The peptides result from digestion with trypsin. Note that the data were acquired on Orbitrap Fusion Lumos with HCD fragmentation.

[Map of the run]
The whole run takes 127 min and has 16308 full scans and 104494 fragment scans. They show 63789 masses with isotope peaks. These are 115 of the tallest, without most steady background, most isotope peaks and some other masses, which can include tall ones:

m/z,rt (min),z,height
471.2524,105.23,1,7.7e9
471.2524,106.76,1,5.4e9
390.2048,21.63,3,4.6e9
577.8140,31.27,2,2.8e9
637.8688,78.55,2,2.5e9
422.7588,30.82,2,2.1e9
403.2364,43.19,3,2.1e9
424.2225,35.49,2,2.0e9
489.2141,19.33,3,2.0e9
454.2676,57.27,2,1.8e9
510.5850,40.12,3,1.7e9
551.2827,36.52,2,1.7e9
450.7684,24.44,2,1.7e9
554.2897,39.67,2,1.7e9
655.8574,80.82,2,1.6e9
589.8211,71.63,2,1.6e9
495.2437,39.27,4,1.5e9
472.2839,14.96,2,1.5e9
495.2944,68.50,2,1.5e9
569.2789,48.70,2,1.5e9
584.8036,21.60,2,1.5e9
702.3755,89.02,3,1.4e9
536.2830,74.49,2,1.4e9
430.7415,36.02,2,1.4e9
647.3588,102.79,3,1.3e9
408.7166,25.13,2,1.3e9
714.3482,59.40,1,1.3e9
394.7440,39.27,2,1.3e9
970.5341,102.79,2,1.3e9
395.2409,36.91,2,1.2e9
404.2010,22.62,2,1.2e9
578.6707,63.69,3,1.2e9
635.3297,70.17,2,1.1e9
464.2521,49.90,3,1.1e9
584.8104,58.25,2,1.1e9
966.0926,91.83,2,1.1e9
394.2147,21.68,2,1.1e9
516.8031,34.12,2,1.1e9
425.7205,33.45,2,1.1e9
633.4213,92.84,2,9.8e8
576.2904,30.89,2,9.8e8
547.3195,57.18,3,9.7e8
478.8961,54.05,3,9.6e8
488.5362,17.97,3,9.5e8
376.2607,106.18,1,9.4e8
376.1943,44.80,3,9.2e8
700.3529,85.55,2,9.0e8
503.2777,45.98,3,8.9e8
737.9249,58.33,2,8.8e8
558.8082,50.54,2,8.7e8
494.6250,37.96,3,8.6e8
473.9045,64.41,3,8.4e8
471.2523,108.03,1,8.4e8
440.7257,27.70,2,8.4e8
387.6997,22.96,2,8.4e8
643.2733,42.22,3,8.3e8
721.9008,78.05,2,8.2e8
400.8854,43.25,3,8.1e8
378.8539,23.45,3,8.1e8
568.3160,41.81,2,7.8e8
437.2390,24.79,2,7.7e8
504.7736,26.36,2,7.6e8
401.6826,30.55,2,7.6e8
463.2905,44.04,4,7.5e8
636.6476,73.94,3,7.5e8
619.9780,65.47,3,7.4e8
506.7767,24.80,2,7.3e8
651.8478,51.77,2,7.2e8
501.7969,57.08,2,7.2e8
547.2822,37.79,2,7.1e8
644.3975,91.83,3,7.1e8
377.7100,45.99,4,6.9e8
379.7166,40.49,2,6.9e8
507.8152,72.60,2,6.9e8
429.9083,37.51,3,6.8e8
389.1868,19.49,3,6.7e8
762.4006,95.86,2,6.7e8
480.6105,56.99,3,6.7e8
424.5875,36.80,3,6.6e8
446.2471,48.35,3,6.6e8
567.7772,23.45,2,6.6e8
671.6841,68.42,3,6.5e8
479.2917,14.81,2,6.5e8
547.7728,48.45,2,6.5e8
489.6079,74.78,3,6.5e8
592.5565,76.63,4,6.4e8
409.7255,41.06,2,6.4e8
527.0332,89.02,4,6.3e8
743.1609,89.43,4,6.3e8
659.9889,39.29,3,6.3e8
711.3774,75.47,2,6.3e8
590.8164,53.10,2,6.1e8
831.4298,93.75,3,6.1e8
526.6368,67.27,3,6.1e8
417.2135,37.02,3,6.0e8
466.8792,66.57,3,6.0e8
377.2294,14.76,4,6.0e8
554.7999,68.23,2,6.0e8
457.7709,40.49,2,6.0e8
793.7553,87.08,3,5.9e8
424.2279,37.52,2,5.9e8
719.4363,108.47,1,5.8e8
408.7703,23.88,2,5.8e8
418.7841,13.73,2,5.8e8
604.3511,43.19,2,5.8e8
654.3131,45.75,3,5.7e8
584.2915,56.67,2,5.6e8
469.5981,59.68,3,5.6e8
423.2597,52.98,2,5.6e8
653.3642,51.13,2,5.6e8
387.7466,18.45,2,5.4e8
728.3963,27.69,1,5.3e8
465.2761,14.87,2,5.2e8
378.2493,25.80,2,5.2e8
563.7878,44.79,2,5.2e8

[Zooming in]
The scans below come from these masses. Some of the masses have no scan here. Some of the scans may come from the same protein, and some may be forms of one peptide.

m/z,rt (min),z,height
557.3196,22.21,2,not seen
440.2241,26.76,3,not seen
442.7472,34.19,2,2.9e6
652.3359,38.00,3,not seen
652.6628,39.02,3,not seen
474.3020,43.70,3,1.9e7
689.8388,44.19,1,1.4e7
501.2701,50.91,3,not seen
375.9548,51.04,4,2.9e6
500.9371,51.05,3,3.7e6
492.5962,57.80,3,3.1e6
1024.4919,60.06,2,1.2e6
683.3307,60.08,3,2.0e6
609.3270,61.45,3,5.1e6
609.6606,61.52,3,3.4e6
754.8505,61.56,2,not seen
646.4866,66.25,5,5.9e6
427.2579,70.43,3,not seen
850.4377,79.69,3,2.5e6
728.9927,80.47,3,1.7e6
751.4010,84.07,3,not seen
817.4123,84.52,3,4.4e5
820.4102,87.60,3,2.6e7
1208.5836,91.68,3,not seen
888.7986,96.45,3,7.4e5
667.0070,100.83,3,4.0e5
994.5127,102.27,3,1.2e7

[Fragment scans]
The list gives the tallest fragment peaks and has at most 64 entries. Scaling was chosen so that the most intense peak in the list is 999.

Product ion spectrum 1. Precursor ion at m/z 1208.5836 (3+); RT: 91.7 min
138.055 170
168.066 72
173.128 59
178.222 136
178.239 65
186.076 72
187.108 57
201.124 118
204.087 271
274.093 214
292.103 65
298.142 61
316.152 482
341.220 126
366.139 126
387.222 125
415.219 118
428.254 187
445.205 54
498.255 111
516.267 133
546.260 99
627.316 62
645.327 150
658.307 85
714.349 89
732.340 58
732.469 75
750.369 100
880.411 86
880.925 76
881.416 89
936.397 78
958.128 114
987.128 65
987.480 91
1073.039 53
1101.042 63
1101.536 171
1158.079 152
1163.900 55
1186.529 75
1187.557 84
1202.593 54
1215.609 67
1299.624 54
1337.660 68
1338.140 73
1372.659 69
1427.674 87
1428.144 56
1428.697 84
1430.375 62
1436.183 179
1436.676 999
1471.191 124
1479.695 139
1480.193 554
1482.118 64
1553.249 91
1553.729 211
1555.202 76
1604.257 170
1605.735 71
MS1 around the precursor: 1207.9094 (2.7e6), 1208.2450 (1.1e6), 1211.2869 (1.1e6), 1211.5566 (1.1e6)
Marked peaks:
mz,ion
1436.68,y26++ iso1
1480.19,y27++ iso1
316.15,b3
428.25,y4
1436.18,y26++
1101.54,y20++ iso1
645.33,b6-H2O
1479.70,y27++
516.27,b5
341.22,y3
1471.19,y27-NH3++
415.22,b4
201.12,b2
498.26,b5-H2O
750.37,b7
1553.25,y28++
1427.67,y26-NH3++
880.41,y15++
658.31,y6
936.40,y8
1186.53,y10
1101.04,y20++
298.14,b3-H2O
173.13,a2
1299.62,y11
Best hit: SLDVTFSPTDEDIGTALVC[Carbamidomethyl]QATLHIYDDDSPPK selected as M+3
Chance of being right: 0.70
Could also be: SLDVTFSPTDEDIGTALVC[Carbamidomethyl]Q[Deamidated]ATLHIYDDDSPPK selected as M+2, probability 0.20
Deamidation and a 13C precursor both add about 1 Da.

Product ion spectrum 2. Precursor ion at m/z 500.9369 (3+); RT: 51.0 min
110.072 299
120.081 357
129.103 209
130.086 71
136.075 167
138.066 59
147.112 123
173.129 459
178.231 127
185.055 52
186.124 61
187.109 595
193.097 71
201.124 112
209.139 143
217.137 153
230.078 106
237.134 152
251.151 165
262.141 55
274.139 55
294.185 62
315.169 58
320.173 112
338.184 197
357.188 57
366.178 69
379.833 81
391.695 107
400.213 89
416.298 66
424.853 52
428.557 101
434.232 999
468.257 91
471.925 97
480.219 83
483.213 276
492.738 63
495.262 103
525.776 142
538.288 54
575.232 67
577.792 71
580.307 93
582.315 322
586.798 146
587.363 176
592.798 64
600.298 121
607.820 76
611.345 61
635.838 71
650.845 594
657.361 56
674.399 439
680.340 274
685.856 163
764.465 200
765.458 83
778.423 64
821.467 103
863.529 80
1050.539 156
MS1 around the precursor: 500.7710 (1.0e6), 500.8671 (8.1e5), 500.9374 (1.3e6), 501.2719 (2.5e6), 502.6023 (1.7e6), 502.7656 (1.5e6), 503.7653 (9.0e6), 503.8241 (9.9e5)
Marked peaks:
mz,ion
434.23,y11+++
187.11,y2-NH3
650.85,y11++
173.13,a2
674.40,y6
120.08,F immonium
582.32,y10++
110.07,H immonium
680.34,b6
129.10,y1-H2O
338.18,b3
587.36,y5
251.15,LH internal
1050.54,y9
525.78,y9++
147.11,y1
201.12,b2
320.17,b3-H2O
230.08,DN internal
821.47,y7
495.26,precursor-NH3+++
471.93,y12+++
468.26,y8++
480.22,HLDN internal
130.09,y1-NH3
366.18,HLD internal
592.80,b10++
294.19,y5++
186.12,y2-H2O
Best hit: SLHLDNFSNRIGK
Chance of being right: 0.99

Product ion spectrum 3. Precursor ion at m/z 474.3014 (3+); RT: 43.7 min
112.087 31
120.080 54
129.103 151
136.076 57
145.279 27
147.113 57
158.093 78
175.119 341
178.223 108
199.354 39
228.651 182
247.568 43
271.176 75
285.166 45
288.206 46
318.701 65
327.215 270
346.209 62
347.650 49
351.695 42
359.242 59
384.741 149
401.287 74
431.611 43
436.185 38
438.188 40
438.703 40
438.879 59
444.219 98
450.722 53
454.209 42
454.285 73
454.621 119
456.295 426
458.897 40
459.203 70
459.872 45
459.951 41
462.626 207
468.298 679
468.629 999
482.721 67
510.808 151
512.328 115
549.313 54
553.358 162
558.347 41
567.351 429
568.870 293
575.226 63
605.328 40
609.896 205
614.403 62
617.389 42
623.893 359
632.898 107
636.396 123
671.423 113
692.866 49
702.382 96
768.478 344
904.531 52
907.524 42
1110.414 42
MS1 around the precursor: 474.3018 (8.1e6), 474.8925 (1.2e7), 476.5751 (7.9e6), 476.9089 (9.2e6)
Marked peaks:
mz,ion
468.63,precursor-NH3+++
468.30,precursor-H2O+++
567.35,b11++
623.89,b12++
768.48,y8
175.12,y1
568.87,y11++
327.22,b5++
510.81,b10++
384.74,y8++
636.40,b5-NH3
512.33,y10++
671.42,y7
158.09,y1-NH3
271.18,y2-NH3
401.29,y3
454.29,y9-NH3++
318.70,b5-NH3++
614.40,y6
288.21,y2
285.17,b2
558.35,b11-H2O++
112.09,R-NH3 immonium
Best hit: QRLVRPGGGVLLR
Chance of being right: 0.99

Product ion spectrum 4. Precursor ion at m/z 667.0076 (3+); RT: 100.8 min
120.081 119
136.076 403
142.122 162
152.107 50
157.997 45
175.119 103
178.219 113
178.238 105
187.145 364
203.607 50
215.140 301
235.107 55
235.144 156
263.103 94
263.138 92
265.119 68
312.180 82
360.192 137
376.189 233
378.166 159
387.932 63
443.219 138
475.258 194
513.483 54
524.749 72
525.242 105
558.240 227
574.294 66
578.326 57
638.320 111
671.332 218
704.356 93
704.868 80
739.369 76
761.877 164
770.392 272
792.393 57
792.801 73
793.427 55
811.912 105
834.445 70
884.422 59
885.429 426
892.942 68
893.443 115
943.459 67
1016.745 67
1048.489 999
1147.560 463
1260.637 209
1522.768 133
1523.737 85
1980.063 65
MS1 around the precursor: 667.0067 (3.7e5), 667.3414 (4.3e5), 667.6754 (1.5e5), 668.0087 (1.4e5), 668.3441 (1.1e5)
Marked peaks:
mz,ion
1048.49,y8
1147.56,y9
885.43,y7
136.08,Y immonium
187.15,a2
215.14,b2
770.39,y6
376.19,DFL internal
558.24,y4
671.33,y5
1260.64,y10
475.26,VDFL internal
761.88,y12++
378.17,YVD internal
235.14,YV-CO internal
443.22,y3
360.19,b3-H2O
120.08,F immonium
893.44,y14++ iso1
175.12,y1
263.10,DF internal
704.36,y11++
263.14,YV internal
312.18,y2
739.37,b6
524.75,y8++
834.45,b7-H2O
892.94,y14++
265.12,TY internal
943.46,y15++
574.29,b5-H2O
884.42,y14-NH3++
235.11,DF-CO internal
Best hit: LTYVDFLVYDVLDMHR
Chance of being right: 0.99

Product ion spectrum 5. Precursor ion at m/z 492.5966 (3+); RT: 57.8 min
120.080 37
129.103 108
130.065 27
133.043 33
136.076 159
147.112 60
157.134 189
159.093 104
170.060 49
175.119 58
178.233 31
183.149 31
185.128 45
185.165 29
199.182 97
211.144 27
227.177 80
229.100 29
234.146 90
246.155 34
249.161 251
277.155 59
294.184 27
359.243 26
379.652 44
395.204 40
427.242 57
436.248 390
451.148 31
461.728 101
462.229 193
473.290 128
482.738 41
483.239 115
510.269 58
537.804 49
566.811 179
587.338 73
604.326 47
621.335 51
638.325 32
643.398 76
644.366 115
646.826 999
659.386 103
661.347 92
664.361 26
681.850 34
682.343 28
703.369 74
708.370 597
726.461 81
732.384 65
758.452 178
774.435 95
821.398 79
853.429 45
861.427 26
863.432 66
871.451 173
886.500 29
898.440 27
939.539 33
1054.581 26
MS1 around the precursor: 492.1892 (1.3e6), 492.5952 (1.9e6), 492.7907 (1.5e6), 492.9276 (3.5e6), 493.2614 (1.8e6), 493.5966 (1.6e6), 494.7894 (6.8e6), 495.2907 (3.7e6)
Marked peaks:
mz,ion
473.29,y4
661.35,y6
732.38,y7
175.12,y1
604.33,y5
246.16,y2
681.85,y12++
359.24,y3
861.43,y8
Best hit: LKEMIEAGMNIAR
Chance of being right: 0.90

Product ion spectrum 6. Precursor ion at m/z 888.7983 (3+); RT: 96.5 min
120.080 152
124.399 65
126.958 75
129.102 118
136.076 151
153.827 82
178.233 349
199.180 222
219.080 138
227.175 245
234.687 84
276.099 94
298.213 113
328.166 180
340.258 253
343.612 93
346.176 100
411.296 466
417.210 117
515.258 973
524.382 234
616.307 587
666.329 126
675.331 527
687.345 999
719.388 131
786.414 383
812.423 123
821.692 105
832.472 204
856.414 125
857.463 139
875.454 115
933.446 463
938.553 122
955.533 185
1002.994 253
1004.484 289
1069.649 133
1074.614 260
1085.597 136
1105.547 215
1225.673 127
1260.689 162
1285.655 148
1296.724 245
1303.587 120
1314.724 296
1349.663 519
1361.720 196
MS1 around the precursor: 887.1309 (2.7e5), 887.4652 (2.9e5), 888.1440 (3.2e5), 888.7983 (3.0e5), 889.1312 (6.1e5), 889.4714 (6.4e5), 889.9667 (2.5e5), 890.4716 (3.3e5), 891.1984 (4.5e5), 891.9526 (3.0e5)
Marked peaks:
mz,ion
687.35,y6
515.26,y4
616.31,y5
675.33,y12++
1349.66,y12
411.30,b4
933.45,y8
786.41,y7
1314.72,b13
1004.48,y9
340.26,b3
1296.72,b13-H2O
227.18,b2
524.38,b5
199.18,a2
1105.55,y10
328.17,PFT-H2O internal
120.08,F immonium
1285.66,y12-CH4SO
219.08,AM[Oxidation] internal
1225.67,b12-H2O
666.33,y12-H2O++
938.55,b9
298.21,LLA internal
346.18,PFT internal
Best hit: ILLAIGGWNFGTAPFTAM[Oxidation]VATPENR selected as M+1
Chance of being right: 0.99

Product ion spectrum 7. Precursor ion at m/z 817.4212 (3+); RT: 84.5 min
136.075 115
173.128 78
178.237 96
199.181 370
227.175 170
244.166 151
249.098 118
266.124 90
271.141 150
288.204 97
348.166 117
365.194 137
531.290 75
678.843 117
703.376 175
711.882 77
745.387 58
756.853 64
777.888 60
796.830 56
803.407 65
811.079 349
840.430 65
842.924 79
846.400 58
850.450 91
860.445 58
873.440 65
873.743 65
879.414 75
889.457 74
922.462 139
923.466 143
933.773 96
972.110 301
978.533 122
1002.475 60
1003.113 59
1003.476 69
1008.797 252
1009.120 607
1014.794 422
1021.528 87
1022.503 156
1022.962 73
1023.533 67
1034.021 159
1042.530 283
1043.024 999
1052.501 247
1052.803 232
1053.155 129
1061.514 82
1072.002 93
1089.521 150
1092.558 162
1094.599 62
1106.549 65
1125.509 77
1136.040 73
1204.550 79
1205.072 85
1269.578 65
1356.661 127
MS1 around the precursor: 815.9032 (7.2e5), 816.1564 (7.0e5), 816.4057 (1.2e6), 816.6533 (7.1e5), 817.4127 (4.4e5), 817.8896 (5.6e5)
Marked peaks:
mz,ion
1034.02,y19++
1089.52,y9
271.14,b3
678.84,y12++
288.20,y2
531.29,y4
1003.48,y8 iso1
873.44,y7
1094.60,b11
1002.48,y8
745.39,y6
Best hit: GVNLPGTQVDLPGLSEQDVQDLR
Chance of being right: 0.90

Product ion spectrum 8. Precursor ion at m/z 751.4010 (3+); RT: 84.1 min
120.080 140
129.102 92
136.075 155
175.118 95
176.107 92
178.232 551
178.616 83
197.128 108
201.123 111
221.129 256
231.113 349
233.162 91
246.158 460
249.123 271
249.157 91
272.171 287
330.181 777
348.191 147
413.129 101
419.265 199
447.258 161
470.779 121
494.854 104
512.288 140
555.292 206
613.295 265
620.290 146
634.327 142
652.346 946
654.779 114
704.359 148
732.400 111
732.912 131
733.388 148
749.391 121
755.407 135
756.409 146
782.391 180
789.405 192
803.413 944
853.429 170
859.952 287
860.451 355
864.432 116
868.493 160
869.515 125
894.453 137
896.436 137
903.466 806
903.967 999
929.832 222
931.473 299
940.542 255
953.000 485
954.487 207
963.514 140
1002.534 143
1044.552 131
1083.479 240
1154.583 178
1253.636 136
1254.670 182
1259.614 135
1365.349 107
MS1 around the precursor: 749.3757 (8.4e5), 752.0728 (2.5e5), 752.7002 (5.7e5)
Marked peaks:
mz,ion
903.97,y17++ iso1
652.35,y6
803.41,y15++
903.47,y17++
330.18,b3-H2O
953.00,y18++
246.16,y2
860.45,y16++ iso1
231.11,b2-H2O
859.95,y16++
249.12,b2
221.13,a2
555.29,y5
419.27,a4
789.41,y7
447.26,b4
704.36,y13++
348.19,b3
1002.53,y19++
634.33,y6-H2O
120.08,F immonium
894.45,y17-H2O++
1044.55,y20-NH3++
201.12,TV internal
175.12,y1
Best hit: FTVVSITPSSLSLMHPPPDAR
Chance of being right: 0.99

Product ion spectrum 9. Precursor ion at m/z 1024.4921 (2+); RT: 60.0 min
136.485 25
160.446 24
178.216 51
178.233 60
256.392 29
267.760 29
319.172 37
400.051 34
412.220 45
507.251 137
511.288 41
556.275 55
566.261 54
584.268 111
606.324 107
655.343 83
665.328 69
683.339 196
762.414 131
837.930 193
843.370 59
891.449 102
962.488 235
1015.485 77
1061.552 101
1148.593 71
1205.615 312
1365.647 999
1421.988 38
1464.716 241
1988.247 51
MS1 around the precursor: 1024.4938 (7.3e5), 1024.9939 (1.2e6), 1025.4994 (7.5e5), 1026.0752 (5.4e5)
Marked peaks:
mz,ion
1365.65,y14
1205.62,y13
1464.72,y15
962.49,y10
683.34,b8
837.93,y17++
507.25,y5
762.41,y8
584.27,b7
606.32,y6
891.45,y9
1061.55,y11
655.34,a8
1015.49,precursor-H2O++
1148.59,y12
665.33,b8-H2O
843.37,b9
556.28,a7
566.26,b7-H2O
319.17,y3
Best hit: GDSGGPLVC[Carbamidomethyl]GSVAEGVVTSGSR
Chance of being right: 0.99

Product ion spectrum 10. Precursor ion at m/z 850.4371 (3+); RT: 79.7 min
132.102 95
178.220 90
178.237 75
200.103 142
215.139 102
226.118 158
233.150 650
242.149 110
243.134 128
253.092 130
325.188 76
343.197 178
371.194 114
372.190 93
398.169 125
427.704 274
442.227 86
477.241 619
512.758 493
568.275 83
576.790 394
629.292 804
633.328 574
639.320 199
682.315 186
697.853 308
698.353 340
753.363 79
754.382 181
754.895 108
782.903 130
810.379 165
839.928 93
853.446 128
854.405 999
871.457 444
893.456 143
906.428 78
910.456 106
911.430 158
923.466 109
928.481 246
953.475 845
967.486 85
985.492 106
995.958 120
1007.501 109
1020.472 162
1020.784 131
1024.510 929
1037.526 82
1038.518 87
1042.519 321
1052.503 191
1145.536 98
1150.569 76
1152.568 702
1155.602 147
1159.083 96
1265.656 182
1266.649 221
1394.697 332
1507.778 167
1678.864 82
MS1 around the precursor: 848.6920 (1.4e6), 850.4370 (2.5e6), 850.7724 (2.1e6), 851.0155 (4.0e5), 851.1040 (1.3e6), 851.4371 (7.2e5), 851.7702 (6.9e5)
Marked peaks: nothing assigned
Best hit: not identified

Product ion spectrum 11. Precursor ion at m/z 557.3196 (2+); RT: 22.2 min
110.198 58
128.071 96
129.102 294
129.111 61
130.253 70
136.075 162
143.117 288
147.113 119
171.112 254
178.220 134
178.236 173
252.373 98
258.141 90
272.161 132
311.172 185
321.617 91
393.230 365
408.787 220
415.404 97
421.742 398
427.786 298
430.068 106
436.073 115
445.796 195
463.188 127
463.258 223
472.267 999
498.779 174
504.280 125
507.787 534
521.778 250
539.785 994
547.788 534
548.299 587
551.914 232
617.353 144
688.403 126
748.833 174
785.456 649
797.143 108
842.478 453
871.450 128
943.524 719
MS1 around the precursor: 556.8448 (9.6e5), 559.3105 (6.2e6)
Marked peaks:
mz,ion
472.27,y9++
943.52,y9
785.46,y7
507.79,y10++
842.48,y8
421.74,y8++
393.23,y7++
129.10,y1-H2O
143.12,a2
171.11,b2
463.26,y9-H2O++
311.17,b4-H2O
498.78,y10-H2O++
272.16,b3
688.40,y6
504.28,y4
147.11,y1
Best hit: VATGPALDNKK
Chance of being right: 0.99

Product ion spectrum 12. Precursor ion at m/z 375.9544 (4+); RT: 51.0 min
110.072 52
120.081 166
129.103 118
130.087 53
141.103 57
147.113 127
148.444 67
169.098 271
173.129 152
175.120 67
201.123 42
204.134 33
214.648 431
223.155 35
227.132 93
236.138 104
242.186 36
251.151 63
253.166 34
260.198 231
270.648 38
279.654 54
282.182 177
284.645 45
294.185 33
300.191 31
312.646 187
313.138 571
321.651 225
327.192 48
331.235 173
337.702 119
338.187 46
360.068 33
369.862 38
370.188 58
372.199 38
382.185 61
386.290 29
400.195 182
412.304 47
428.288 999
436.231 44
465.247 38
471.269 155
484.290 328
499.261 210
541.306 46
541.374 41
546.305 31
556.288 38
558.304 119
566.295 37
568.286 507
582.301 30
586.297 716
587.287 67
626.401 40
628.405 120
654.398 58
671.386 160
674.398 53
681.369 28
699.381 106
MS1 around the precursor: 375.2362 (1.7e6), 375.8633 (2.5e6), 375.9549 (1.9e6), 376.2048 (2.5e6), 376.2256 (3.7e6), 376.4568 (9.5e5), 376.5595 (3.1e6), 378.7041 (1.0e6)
The same neutral mass as scan 2, in a different charge state and at about the same time. Shared peaks include that scan's b2, b3, y1, y5++ and y6.
Marked peaks:
mz,ion
120.08,F immonium
173.13,a2
147.11,y1
337.70,y6++
129.10,y1-H2O
674.40,y6
130.09,y1-NH3
110.07,H immonium
338.19,b3
201.12,b2
566.30,b5
294.19,y5++
204.13,y2
300.19,y3-NH3
Best hit: SLHLDNFSNRIGK
Chance of being right: 0.90
Likely co-fragmented peptide: ERGGVSLPALK (3+, m/z 376.23): y2 260.20, y3 331.24, b4 400.20, y4 428.29, b5 499.26, y5 541.37, b6 586.30, y6 628.41, b7 699.38

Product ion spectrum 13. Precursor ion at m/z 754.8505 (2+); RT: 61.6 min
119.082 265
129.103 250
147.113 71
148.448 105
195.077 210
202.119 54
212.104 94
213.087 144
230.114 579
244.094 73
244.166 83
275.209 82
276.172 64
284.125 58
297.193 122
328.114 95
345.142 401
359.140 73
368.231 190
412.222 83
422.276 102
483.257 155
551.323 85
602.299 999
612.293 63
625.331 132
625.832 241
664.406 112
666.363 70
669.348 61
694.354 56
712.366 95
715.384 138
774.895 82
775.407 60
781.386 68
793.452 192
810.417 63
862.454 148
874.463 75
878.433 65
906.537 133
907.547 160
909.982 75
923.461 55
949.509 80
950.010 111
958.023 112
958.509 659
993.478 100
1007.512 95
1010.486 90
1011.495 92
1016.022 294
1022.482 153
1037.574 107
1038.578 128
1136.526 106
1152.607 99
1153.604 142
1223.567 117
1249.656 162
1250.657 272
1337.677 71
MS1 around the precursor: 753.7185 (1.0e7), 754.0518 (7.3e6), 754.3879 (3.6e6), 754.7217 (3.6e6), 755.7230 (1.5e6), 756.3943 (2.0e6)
Marked peaks:
mz,ion
602.30,y5
129.10,y1-H2O
1022.48,y8
862.45,y7
715.38,y6
1223.57,y10
1136.53,y9
244.17,y2
147.11,y1
Best hit: GDLSNC[Carbamidomethyl]FIPC[Carbamidomethyl]TPK
Chance of being right: 0.99
Likely co-fragmented peptide: TQDPAKAPNSPDMLEIEFKK (3+, m/z 753.72): b2 230.11, y2 275.21, b3 345.14, y3 422.28, y4 551.32, y5 664.41, b7 712.37, y6 793.45, y7 906.54, b9 923.46, y8 1037.57, y9 1152.61, y10 1249.66

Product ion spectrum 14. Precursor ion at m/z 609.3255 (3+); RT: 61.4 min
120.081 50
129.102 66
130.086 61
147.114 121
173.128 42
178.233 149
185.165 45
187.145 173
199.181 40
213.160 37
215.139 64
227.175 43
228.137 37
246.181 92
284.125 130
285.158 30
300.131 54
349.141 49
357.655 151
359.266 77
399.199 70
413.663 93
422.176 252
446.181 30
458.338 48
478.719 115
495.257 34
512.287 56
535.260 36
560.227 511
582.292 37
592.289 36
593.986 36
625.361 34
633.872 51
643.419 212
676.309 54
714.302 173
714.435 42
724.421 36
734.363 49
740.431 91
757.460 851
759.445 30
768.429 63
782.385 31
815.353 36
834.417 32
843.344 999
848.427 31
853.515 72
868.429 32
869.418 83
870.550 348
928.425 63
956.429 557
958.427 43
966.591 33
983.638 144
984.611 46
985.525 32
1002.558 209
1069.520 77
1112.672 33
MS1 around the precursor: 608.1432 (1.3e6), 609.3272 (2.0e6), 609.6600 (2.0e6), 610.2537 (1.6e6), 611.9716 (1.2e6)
Marked peaks:
mz,ion
843.34,b7
757.46,y7
956.43,b8
560.23,b4
870.55,y8
422.18,b7++
643.42,y6
714.30,b6
357.66,b6++
983.64,y9
284.13,PGE internal
147.11,y1
478.72,b8++
413.66,b7-NH3++
246.18,y2
740.43,y7-NH3
359.27,y3
1069.52,b9
853.52,y8-NH3
399.20,NGQV internal
129.10,y1-H2O
130.09,y1-NH3
676.31,b12-NH3++
300.13,NGQ internal
633.87,y12++
349.14,b6-NH3++
734.36,b13++
458.34,y4
185.17,VI-CO internal
227.18,LL internal
199.18,LL-CO internal
228.14,LN internal
213.16,VI internal
592.29,b10++
815.35,a7
535.26,b9++
625.36,y12-NH3++
1112.67,y10
966.59,y9-NH3
782.39,b14-NH3++
446.18,b3
285.16,LNG internal
Best hit: RC[Carbamidomethyl]ENPGELLNGQVIVK
Chance of being right: 0.99

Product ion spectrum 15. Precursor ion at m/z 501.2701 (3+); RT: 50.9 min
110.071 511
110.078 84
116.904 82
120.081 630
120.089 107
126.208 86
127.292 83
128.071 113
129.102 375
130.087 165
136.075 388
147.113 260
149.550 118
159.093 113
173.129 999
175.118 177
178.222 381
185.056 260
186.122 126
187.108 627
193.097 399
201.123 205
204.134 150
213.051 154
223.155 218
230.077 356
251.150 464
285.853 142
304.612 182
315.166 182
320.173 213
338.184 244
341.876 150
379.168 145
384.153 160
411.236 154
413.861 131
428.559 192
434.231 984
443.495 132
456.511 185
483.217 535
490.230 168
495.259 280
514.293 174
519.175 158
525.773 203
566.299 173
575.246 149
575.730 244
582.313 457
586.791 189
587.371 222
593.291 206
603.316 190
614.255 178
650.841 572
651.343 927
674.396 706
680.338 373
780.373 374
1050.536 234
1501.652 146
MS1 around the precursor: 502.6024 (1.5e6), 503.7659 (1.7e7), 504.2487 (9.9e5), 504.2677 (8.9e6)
Marked peaks:
mz,ion
173.13,a2
434.23,y11+++
651.34,y11++ iso1
674.40,y6
120.08,F immonium
187.11,y2-NH3
650.84,y11++
110.07,H immonium
251.15,LH internal
582.31,y10++
129.10,y1-H2O
680.34,b6
230.08,DN internal
495.26,precursor-NH3+++
147.11,y1
338.18,b3
1050.54,y9
587.37,y5
223.16,LH-CO internal
320.17,b3-H2O
201.12,b2
525.77,y9++
566.30,b5
490.23,LDNF internal
130.09,y1-NH3
411.24,y7++
204.13,y2
186.12,y2-H2O
Best hit: SLHLDNFSNRIGK selected as M+1
Chance of being right: 0.99

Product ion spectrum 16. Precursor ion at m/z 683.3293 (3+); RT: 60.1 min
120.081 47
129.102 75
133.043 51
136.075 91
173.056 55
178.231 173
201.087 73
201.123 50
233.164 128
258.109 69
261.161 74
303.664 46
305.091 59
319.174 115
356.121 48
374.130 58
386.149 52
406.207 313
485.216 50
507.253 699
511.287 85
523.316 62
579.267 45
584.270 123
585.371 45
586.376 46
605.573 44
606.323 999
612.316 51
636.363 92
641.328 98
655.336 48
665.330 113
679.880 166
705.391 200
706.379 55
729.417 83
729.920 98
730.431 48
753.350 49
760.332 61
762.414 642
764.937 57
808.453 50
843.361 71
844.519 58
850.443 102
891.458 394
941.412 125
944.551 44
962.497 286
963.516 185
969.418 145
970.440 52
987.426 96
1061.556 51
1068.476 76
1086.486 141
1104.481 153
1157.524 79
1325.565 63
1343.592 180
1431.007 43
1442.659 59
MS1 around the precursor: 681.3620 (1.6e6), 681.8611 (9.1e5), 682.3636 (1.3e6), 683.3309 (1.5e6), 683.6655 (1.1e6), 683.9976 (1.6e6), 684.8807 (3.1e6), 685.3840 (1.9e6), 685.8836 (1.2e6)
The same neutral mass as scan 9, at another charge and at about the same time. Shared peaks include scan 9's b9, y3, y5, y6, y8, y9, y10 and y11.
Marked peaks:
mz,ion
606.32,y6
507.25,y5
762.41,y8
891.46,y9
406.21,y4
962.50,y10
705.39,y7
1343.59,b15
969.42,b11-H2O
1086.49,b12
584.27,b7
319.17,y3
665.33,b8-H2O
987.43,b11
1157.52,b13
1068.48,b12-H2O
201.09,AE internal
843.36,b9
258.11,AEG internal
1325.57,b15-H2O
1442.66,b16
305.09,C[Carbamidomethyl]GS internal
374.13,b5
173.06,b2
1061.56,y11
133.04,C(cam) immonium
201.12,VT internal
356.12,b5-H2O
303.66,y6++
Best hit: GDSGGPLVC[Carbamidomethyl]GSVAEGVVTSGSR
Chance of being right: 0.99

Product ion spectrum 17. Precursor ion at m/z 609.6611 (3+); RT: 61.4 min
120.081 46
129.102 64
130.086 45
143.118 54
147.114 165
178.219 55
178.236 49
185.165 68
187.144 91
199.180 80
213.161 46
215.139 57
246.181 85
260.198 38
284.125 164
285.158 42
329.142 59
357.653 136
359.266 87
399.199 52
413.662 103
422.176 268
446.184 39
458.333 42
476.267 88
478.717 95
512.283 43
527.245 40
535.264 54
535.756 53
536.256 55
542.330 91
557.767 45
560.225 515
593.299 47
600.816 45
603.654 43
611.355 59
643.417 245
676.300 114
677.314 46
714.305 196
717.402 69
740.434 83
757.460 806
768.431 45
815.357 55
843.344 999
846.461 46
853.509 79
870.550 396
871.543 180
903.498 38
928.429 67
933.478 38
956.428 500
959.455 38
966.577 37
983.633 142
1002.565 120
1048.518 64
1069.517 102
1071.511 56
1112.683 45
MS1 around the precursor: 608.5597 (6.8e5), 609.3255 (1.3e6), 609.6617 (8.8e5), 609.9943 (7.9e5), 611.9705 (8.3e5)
Marked peaks:
mz,ion
843.34,b7
757.46,y7
560.23,b4
956.43,b8
870.55,y8
422.18,b7++
643.42,y6
714.31,b6
147.11,y1
284.13,PGE internal
983.63,y9
357.65,b6++
676.30,b12-NH3++
413.66,b7-NH3++
1069.52,b9
478.72,b8++
359.27,y3
246.18,y2
740.43,y7-NH3
853.51,y8-NH3
185.17,VI-CO internal
928.43,a8
129.10,y1-H2O
329.14,b5++
535.26,b9++
399.20,NGQV internal
213.16,VI internal
130.09,y1-NH3
1112.68,y10
603.65,precursor-NH3+++
458.33,y4
285.16,LNG internal
446.18,b3
Best hit: RC[Carbamidomethyl]ENPGELLNGQVIVK selected as M+1
Chance of being right: 0.99

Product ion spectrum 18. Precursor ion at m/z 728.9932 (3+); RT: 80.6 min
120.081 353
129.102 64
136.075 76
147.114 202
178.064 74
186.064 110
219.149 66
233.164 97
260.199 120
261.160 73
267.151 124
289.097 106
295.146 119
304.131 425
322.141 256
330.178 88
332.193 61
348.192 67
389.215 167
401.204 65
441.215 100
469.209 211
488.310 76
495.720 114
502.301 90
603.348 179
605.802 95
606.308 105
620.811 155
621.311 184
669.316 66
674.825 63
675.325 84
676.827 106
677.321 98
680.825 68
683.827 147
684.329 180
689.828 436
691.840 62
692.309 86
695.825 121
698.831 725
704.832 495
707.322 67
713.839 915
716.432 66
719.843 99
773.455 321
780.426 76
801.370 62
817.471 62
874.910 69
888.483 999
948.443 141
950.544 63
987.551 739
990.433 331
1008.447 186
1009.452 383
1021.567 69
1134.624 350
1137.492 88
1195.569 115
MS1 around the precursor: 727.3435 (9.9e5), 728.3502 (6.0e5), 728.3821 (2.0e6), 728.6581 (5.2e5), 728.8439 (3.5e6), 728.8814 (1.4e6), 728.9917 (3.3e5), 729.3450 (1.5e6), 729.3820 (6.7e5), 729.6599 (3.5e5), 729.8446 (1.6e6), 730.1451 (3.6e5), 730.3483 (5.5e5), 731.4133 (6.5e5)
Marked peaks:
mz,ion
120.08,F immonium
990.43,y8
147.11,y1
948.44,y15++
495.72,y8++
289.10,b2
1137.49,y9
136.08,Y immonium
874.91,y14++
669.32,y11++
129.10,y1-H2O
801.37,y13++
Best hit: C[Carbamidomethyl]QFFTYSLFPEDC[Carbamidomethyl]RGEK selected as M+1
Chance of being right: 0.85

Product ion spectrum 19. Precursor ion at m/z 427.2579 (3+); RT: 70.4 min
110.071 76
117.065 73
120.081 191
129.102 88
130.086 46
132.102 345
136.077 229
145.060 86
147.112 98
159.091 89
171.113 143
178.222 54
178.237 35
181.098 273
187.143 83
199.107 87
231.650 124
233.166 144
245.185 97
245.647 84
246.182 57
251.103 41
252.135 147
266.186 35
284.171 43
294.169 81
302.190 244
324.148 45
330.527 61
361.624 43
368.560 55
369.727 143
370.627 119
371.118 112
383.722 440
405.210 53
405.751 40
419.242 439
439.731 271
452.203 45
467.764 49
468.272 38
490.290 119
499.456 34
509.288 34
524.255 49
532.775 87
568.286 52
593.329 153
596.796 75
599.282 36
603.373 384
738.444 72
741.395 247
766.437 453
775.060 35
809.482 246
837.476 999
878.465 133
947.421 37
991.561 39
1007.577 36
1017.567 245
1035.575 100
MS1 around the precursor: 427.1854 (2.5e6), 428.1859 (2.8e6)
Marked peaks:
mz,ion
837.48,b7
766.44,b6
383.72,b6++
419.24,b7++
603.37,b5
132.10,y1
181.10,PT-H2O internal
809.48,a7
1017.57,b9-H2O
302.19,b5++
136.08,Y immonium
171.11,PT-CO internal
490.29,b4
1035.58,b9
245.19,y2
199.11,PT internal
245.65,b4++
294.17,b2
110.07,H immonium
738.44,a6
467.76,b8++
1007.58,a9
509.29,b9-H2O++
Best hit: RHPVLYAPTIL
Chance of being right: 0.99

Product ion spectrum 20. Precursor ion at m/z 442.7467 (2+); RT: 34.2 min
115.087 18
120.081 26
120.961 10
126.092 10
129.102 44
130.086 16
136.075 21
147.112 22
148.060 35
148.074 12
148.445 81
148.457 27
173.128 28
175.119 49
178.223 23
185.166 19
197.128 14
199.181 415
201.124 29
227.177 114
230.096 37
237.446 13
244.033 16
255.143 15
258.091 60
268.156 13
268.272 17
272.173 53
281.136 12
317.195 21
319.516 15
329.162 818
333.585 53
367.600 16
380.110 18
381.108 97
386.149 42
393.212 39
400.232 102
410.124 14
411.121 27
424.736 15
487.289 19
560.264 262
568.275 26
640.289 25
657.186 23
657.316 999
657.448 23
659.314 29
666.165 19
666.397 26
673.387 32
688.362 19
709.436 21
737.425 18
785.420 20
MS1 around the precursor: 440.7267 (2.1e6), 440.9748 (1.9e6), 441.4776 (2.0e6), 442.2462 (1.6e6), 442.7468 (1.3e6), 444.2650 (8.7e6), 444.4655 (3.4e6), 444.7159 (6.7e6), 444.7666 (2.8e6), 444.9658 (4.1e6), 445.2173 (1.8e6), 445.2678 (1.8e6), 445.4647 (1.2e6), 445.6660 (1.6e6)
Marked peaks:
mz,ion
657.32,y5
329.16,y5++
199.18,a2
560.26,y4
227.18,b2
400.23,y3
258.09,PC[Carbamidomethyl] internal
272.17,y2
175.12,y1
386.15,PC[Carbamidomethyl]Q internal
230.10,PC[Carbamidomethyl]-CO internal
640.29,y5-NH3
255.14,y2-NH3
Best hit: LLPC[Carbamidomethyl]QPR selected as M+1
Chance of being right: 0.99

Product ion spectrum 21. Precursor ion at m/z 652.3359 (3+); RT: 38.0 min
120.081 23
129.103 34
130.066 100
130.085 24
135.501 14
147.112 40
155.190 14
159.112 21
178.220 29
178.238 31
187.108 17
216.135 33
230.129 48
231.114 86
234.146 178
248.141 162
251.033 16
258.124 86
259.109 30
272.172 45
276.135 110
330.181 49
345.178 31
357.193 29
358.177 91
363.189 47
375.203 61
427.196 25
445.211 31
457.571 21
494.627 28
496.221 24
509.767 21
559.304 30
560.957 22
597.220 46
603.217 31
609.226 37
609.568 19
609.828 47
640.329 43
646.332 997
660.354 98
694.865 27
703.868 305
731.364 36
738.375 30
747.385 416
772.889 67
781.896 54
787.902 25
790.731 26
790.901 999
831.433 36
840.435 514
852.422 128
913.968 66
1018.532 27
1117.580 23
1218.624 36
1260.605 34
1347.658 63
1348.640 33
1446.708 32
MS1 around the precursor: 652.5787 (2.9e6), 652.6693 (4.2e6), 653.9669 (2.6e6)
Marked peaks:
mz,ion
790.90,y16++
646.33,precursor-H2O+++
840.44,y17++
747.39,y15++
703.87,y14++
234.15,y2
248.14,a2
852.42,b17-H2O++
276.14,b2
660.35,y13++
358.18,b3-NH3
258.12,b2-H2O
913.97,y18++
375.20,b3
781.90,y16-H2O++
230.13,y4-NH3++
363.19,y3
609.83,y12++
147.11,y1
731.36,y8-NH3
831.43,y17-H2O++
129.10,y1-H2O
216.14,y2-H2O
345.18,y3-H2O
445.21,b4-NH3
559.30,y11++
259.11,b2-NH3
738.38,y15-H2O++
357.19,b3-H2O
694.87,y14-H2O++
1018.53,y10
787.90,b16-H2O++
130.09,y1-NH3
120.08,F immonium
509.77,y10++
159.11,VS-CO internal
187.11,VS internal
Best hit: QFVSSSTTVNRGGSAIESK
Chance of being right: 0.99

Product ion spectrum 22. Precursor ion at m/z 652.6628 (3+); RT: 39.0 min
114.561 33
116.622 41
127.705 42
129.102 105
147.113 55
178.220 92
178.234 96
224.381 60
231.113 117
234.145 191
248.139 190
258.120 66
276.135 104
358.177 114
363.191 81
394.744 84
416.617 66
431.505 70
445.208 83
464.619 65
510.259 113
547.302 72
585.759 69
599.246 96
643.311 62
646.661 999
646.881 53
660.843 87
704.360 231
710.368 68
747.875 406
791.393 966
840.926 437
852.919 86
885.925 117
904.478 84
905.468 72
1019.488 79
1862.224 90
Against scan 21, this peptide measures about 0.98 Da heavier. Shared peaks include that scan's b2, y1, y2 and y3. Shifted by that mass, divided by the ion's charge: that scan's y10++ to 510.26, y13++ to 660.84, y14++ to 704.36, y15++ to 747.88, y16++ to 791.39.
Marked peaks:
mz,ion
646.66,precursor-H2O+++
791.39,y16++
840.93,y17++
747.88,y15++
704.36,y14++
234.15,y2
248.14,a2
358.18,b3-NH3
510.26,y10++
129.10,y1-H2O
276.14,b2
660.84,y13++
852.92,b17-H2O++
904.48,y9
445.21,b4-NH3
363.19,y3
905.47,y18-H2O++
547.30,y5
258.12,b2-H2O
147.11,y1
Best hit: QFVSSSTTVN[Deamidated]RGGSAIESK
Chance of being right: 0.85

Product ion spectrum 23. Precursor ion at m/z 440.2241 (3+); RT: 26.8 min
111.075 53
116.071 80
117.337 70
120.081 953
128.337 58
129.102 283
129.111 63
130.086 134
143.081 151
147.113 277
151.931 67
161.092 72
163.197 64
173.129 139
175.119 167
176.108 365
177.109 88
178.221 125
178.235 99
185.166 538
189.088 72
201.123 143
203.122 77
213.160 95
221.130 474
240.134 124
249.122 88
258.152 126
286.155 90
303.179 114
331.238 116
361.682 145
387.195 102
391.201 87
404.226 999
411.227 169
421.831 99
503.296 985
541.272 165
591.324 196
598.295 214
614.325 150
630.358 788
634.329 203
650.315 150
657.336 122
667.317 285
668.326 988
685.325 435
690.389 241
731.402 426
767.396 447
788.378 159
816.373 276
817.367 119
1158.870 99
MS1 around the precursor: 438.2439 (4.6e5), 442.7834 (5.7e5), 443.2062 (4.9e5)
Marked peaks:
mz,ion
404.23,y3
503.30,y4
685.33,b7
667.32,b7-H2O
816.37,b8
598.30,b6
634.33,y5
175.12,y1
541.27,b5
788.38,a8
258.15,b2
657.34,a7
303.18,y2
387.20,y3-NH3
286.16,y2-NH3
Best hit: TRAPDGSMVTQR
Chance of being right: 0.99

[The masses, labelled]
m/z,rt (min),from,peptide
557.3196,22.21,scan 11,VATGPALDNKK
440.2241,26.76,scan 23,TRAPDGSMVTQR
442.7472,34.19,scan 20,LLPC[Carbamidomethyl]QPR selected as M+1
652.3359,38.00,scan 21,QFVSSSTTVNRGGSAIESK
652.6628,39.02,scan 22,QFVSSSTTVN[Deamidated]RGGSAIESK
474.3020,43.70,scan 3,QRLVRPGGGVLLR
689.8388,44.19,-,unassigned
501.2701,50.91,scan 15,SLHLDNFSNRIGK selected as M+1
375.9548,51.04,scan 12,SLHLDNFSNRIGK
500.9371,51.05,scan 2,SLHLDNFSNRIGK
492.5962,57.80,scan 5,LKEMIEAGMNIAR
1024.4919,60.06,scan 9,GDSGGPLVC[Carbamidomethyl]GSVAEGVVTSGSR
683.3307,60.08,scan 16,GDSGGPLVC[Carbamidomethyl]GSVAEGVVTSGSR
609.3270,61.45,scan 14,RC[Carbamidomethyl]ENPGELLNGQVIVK
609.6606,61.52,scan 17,RC[Carbamidomethyl]ENPGELLNGQVIVK selected as M+1
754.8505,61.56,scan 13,GDLSNC[Carbamidomethyl]FIPC[Carbamidomethyl]TPK
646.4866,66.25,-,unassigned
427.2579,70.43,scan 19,RHPVLYAPTIL
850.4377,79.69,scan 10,unassigned
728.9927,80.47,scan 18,C[Carbamidomethyl]QFFTYSLFPEDC[Carbamidomethyl]RGEK selected as M+1
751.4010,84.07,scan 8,FTVVSITPSSLSLMHPPPDAR
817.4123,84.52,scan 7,GVNLPGTQVDLPGLSEQDVQDLR
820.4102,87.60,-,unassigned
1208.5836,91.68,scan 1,SLDVTFSPTDEDIGTALVC[Carbamidomethyl]QATLHIYDDDSPPK selected as M+3 (uncertain)
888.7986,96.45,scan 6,ILLAIGGWNFGTAPFTAM[Oxidation]VATPENR selected as M+1
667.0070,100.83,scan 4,LTYVDFLVYDVLDMHR
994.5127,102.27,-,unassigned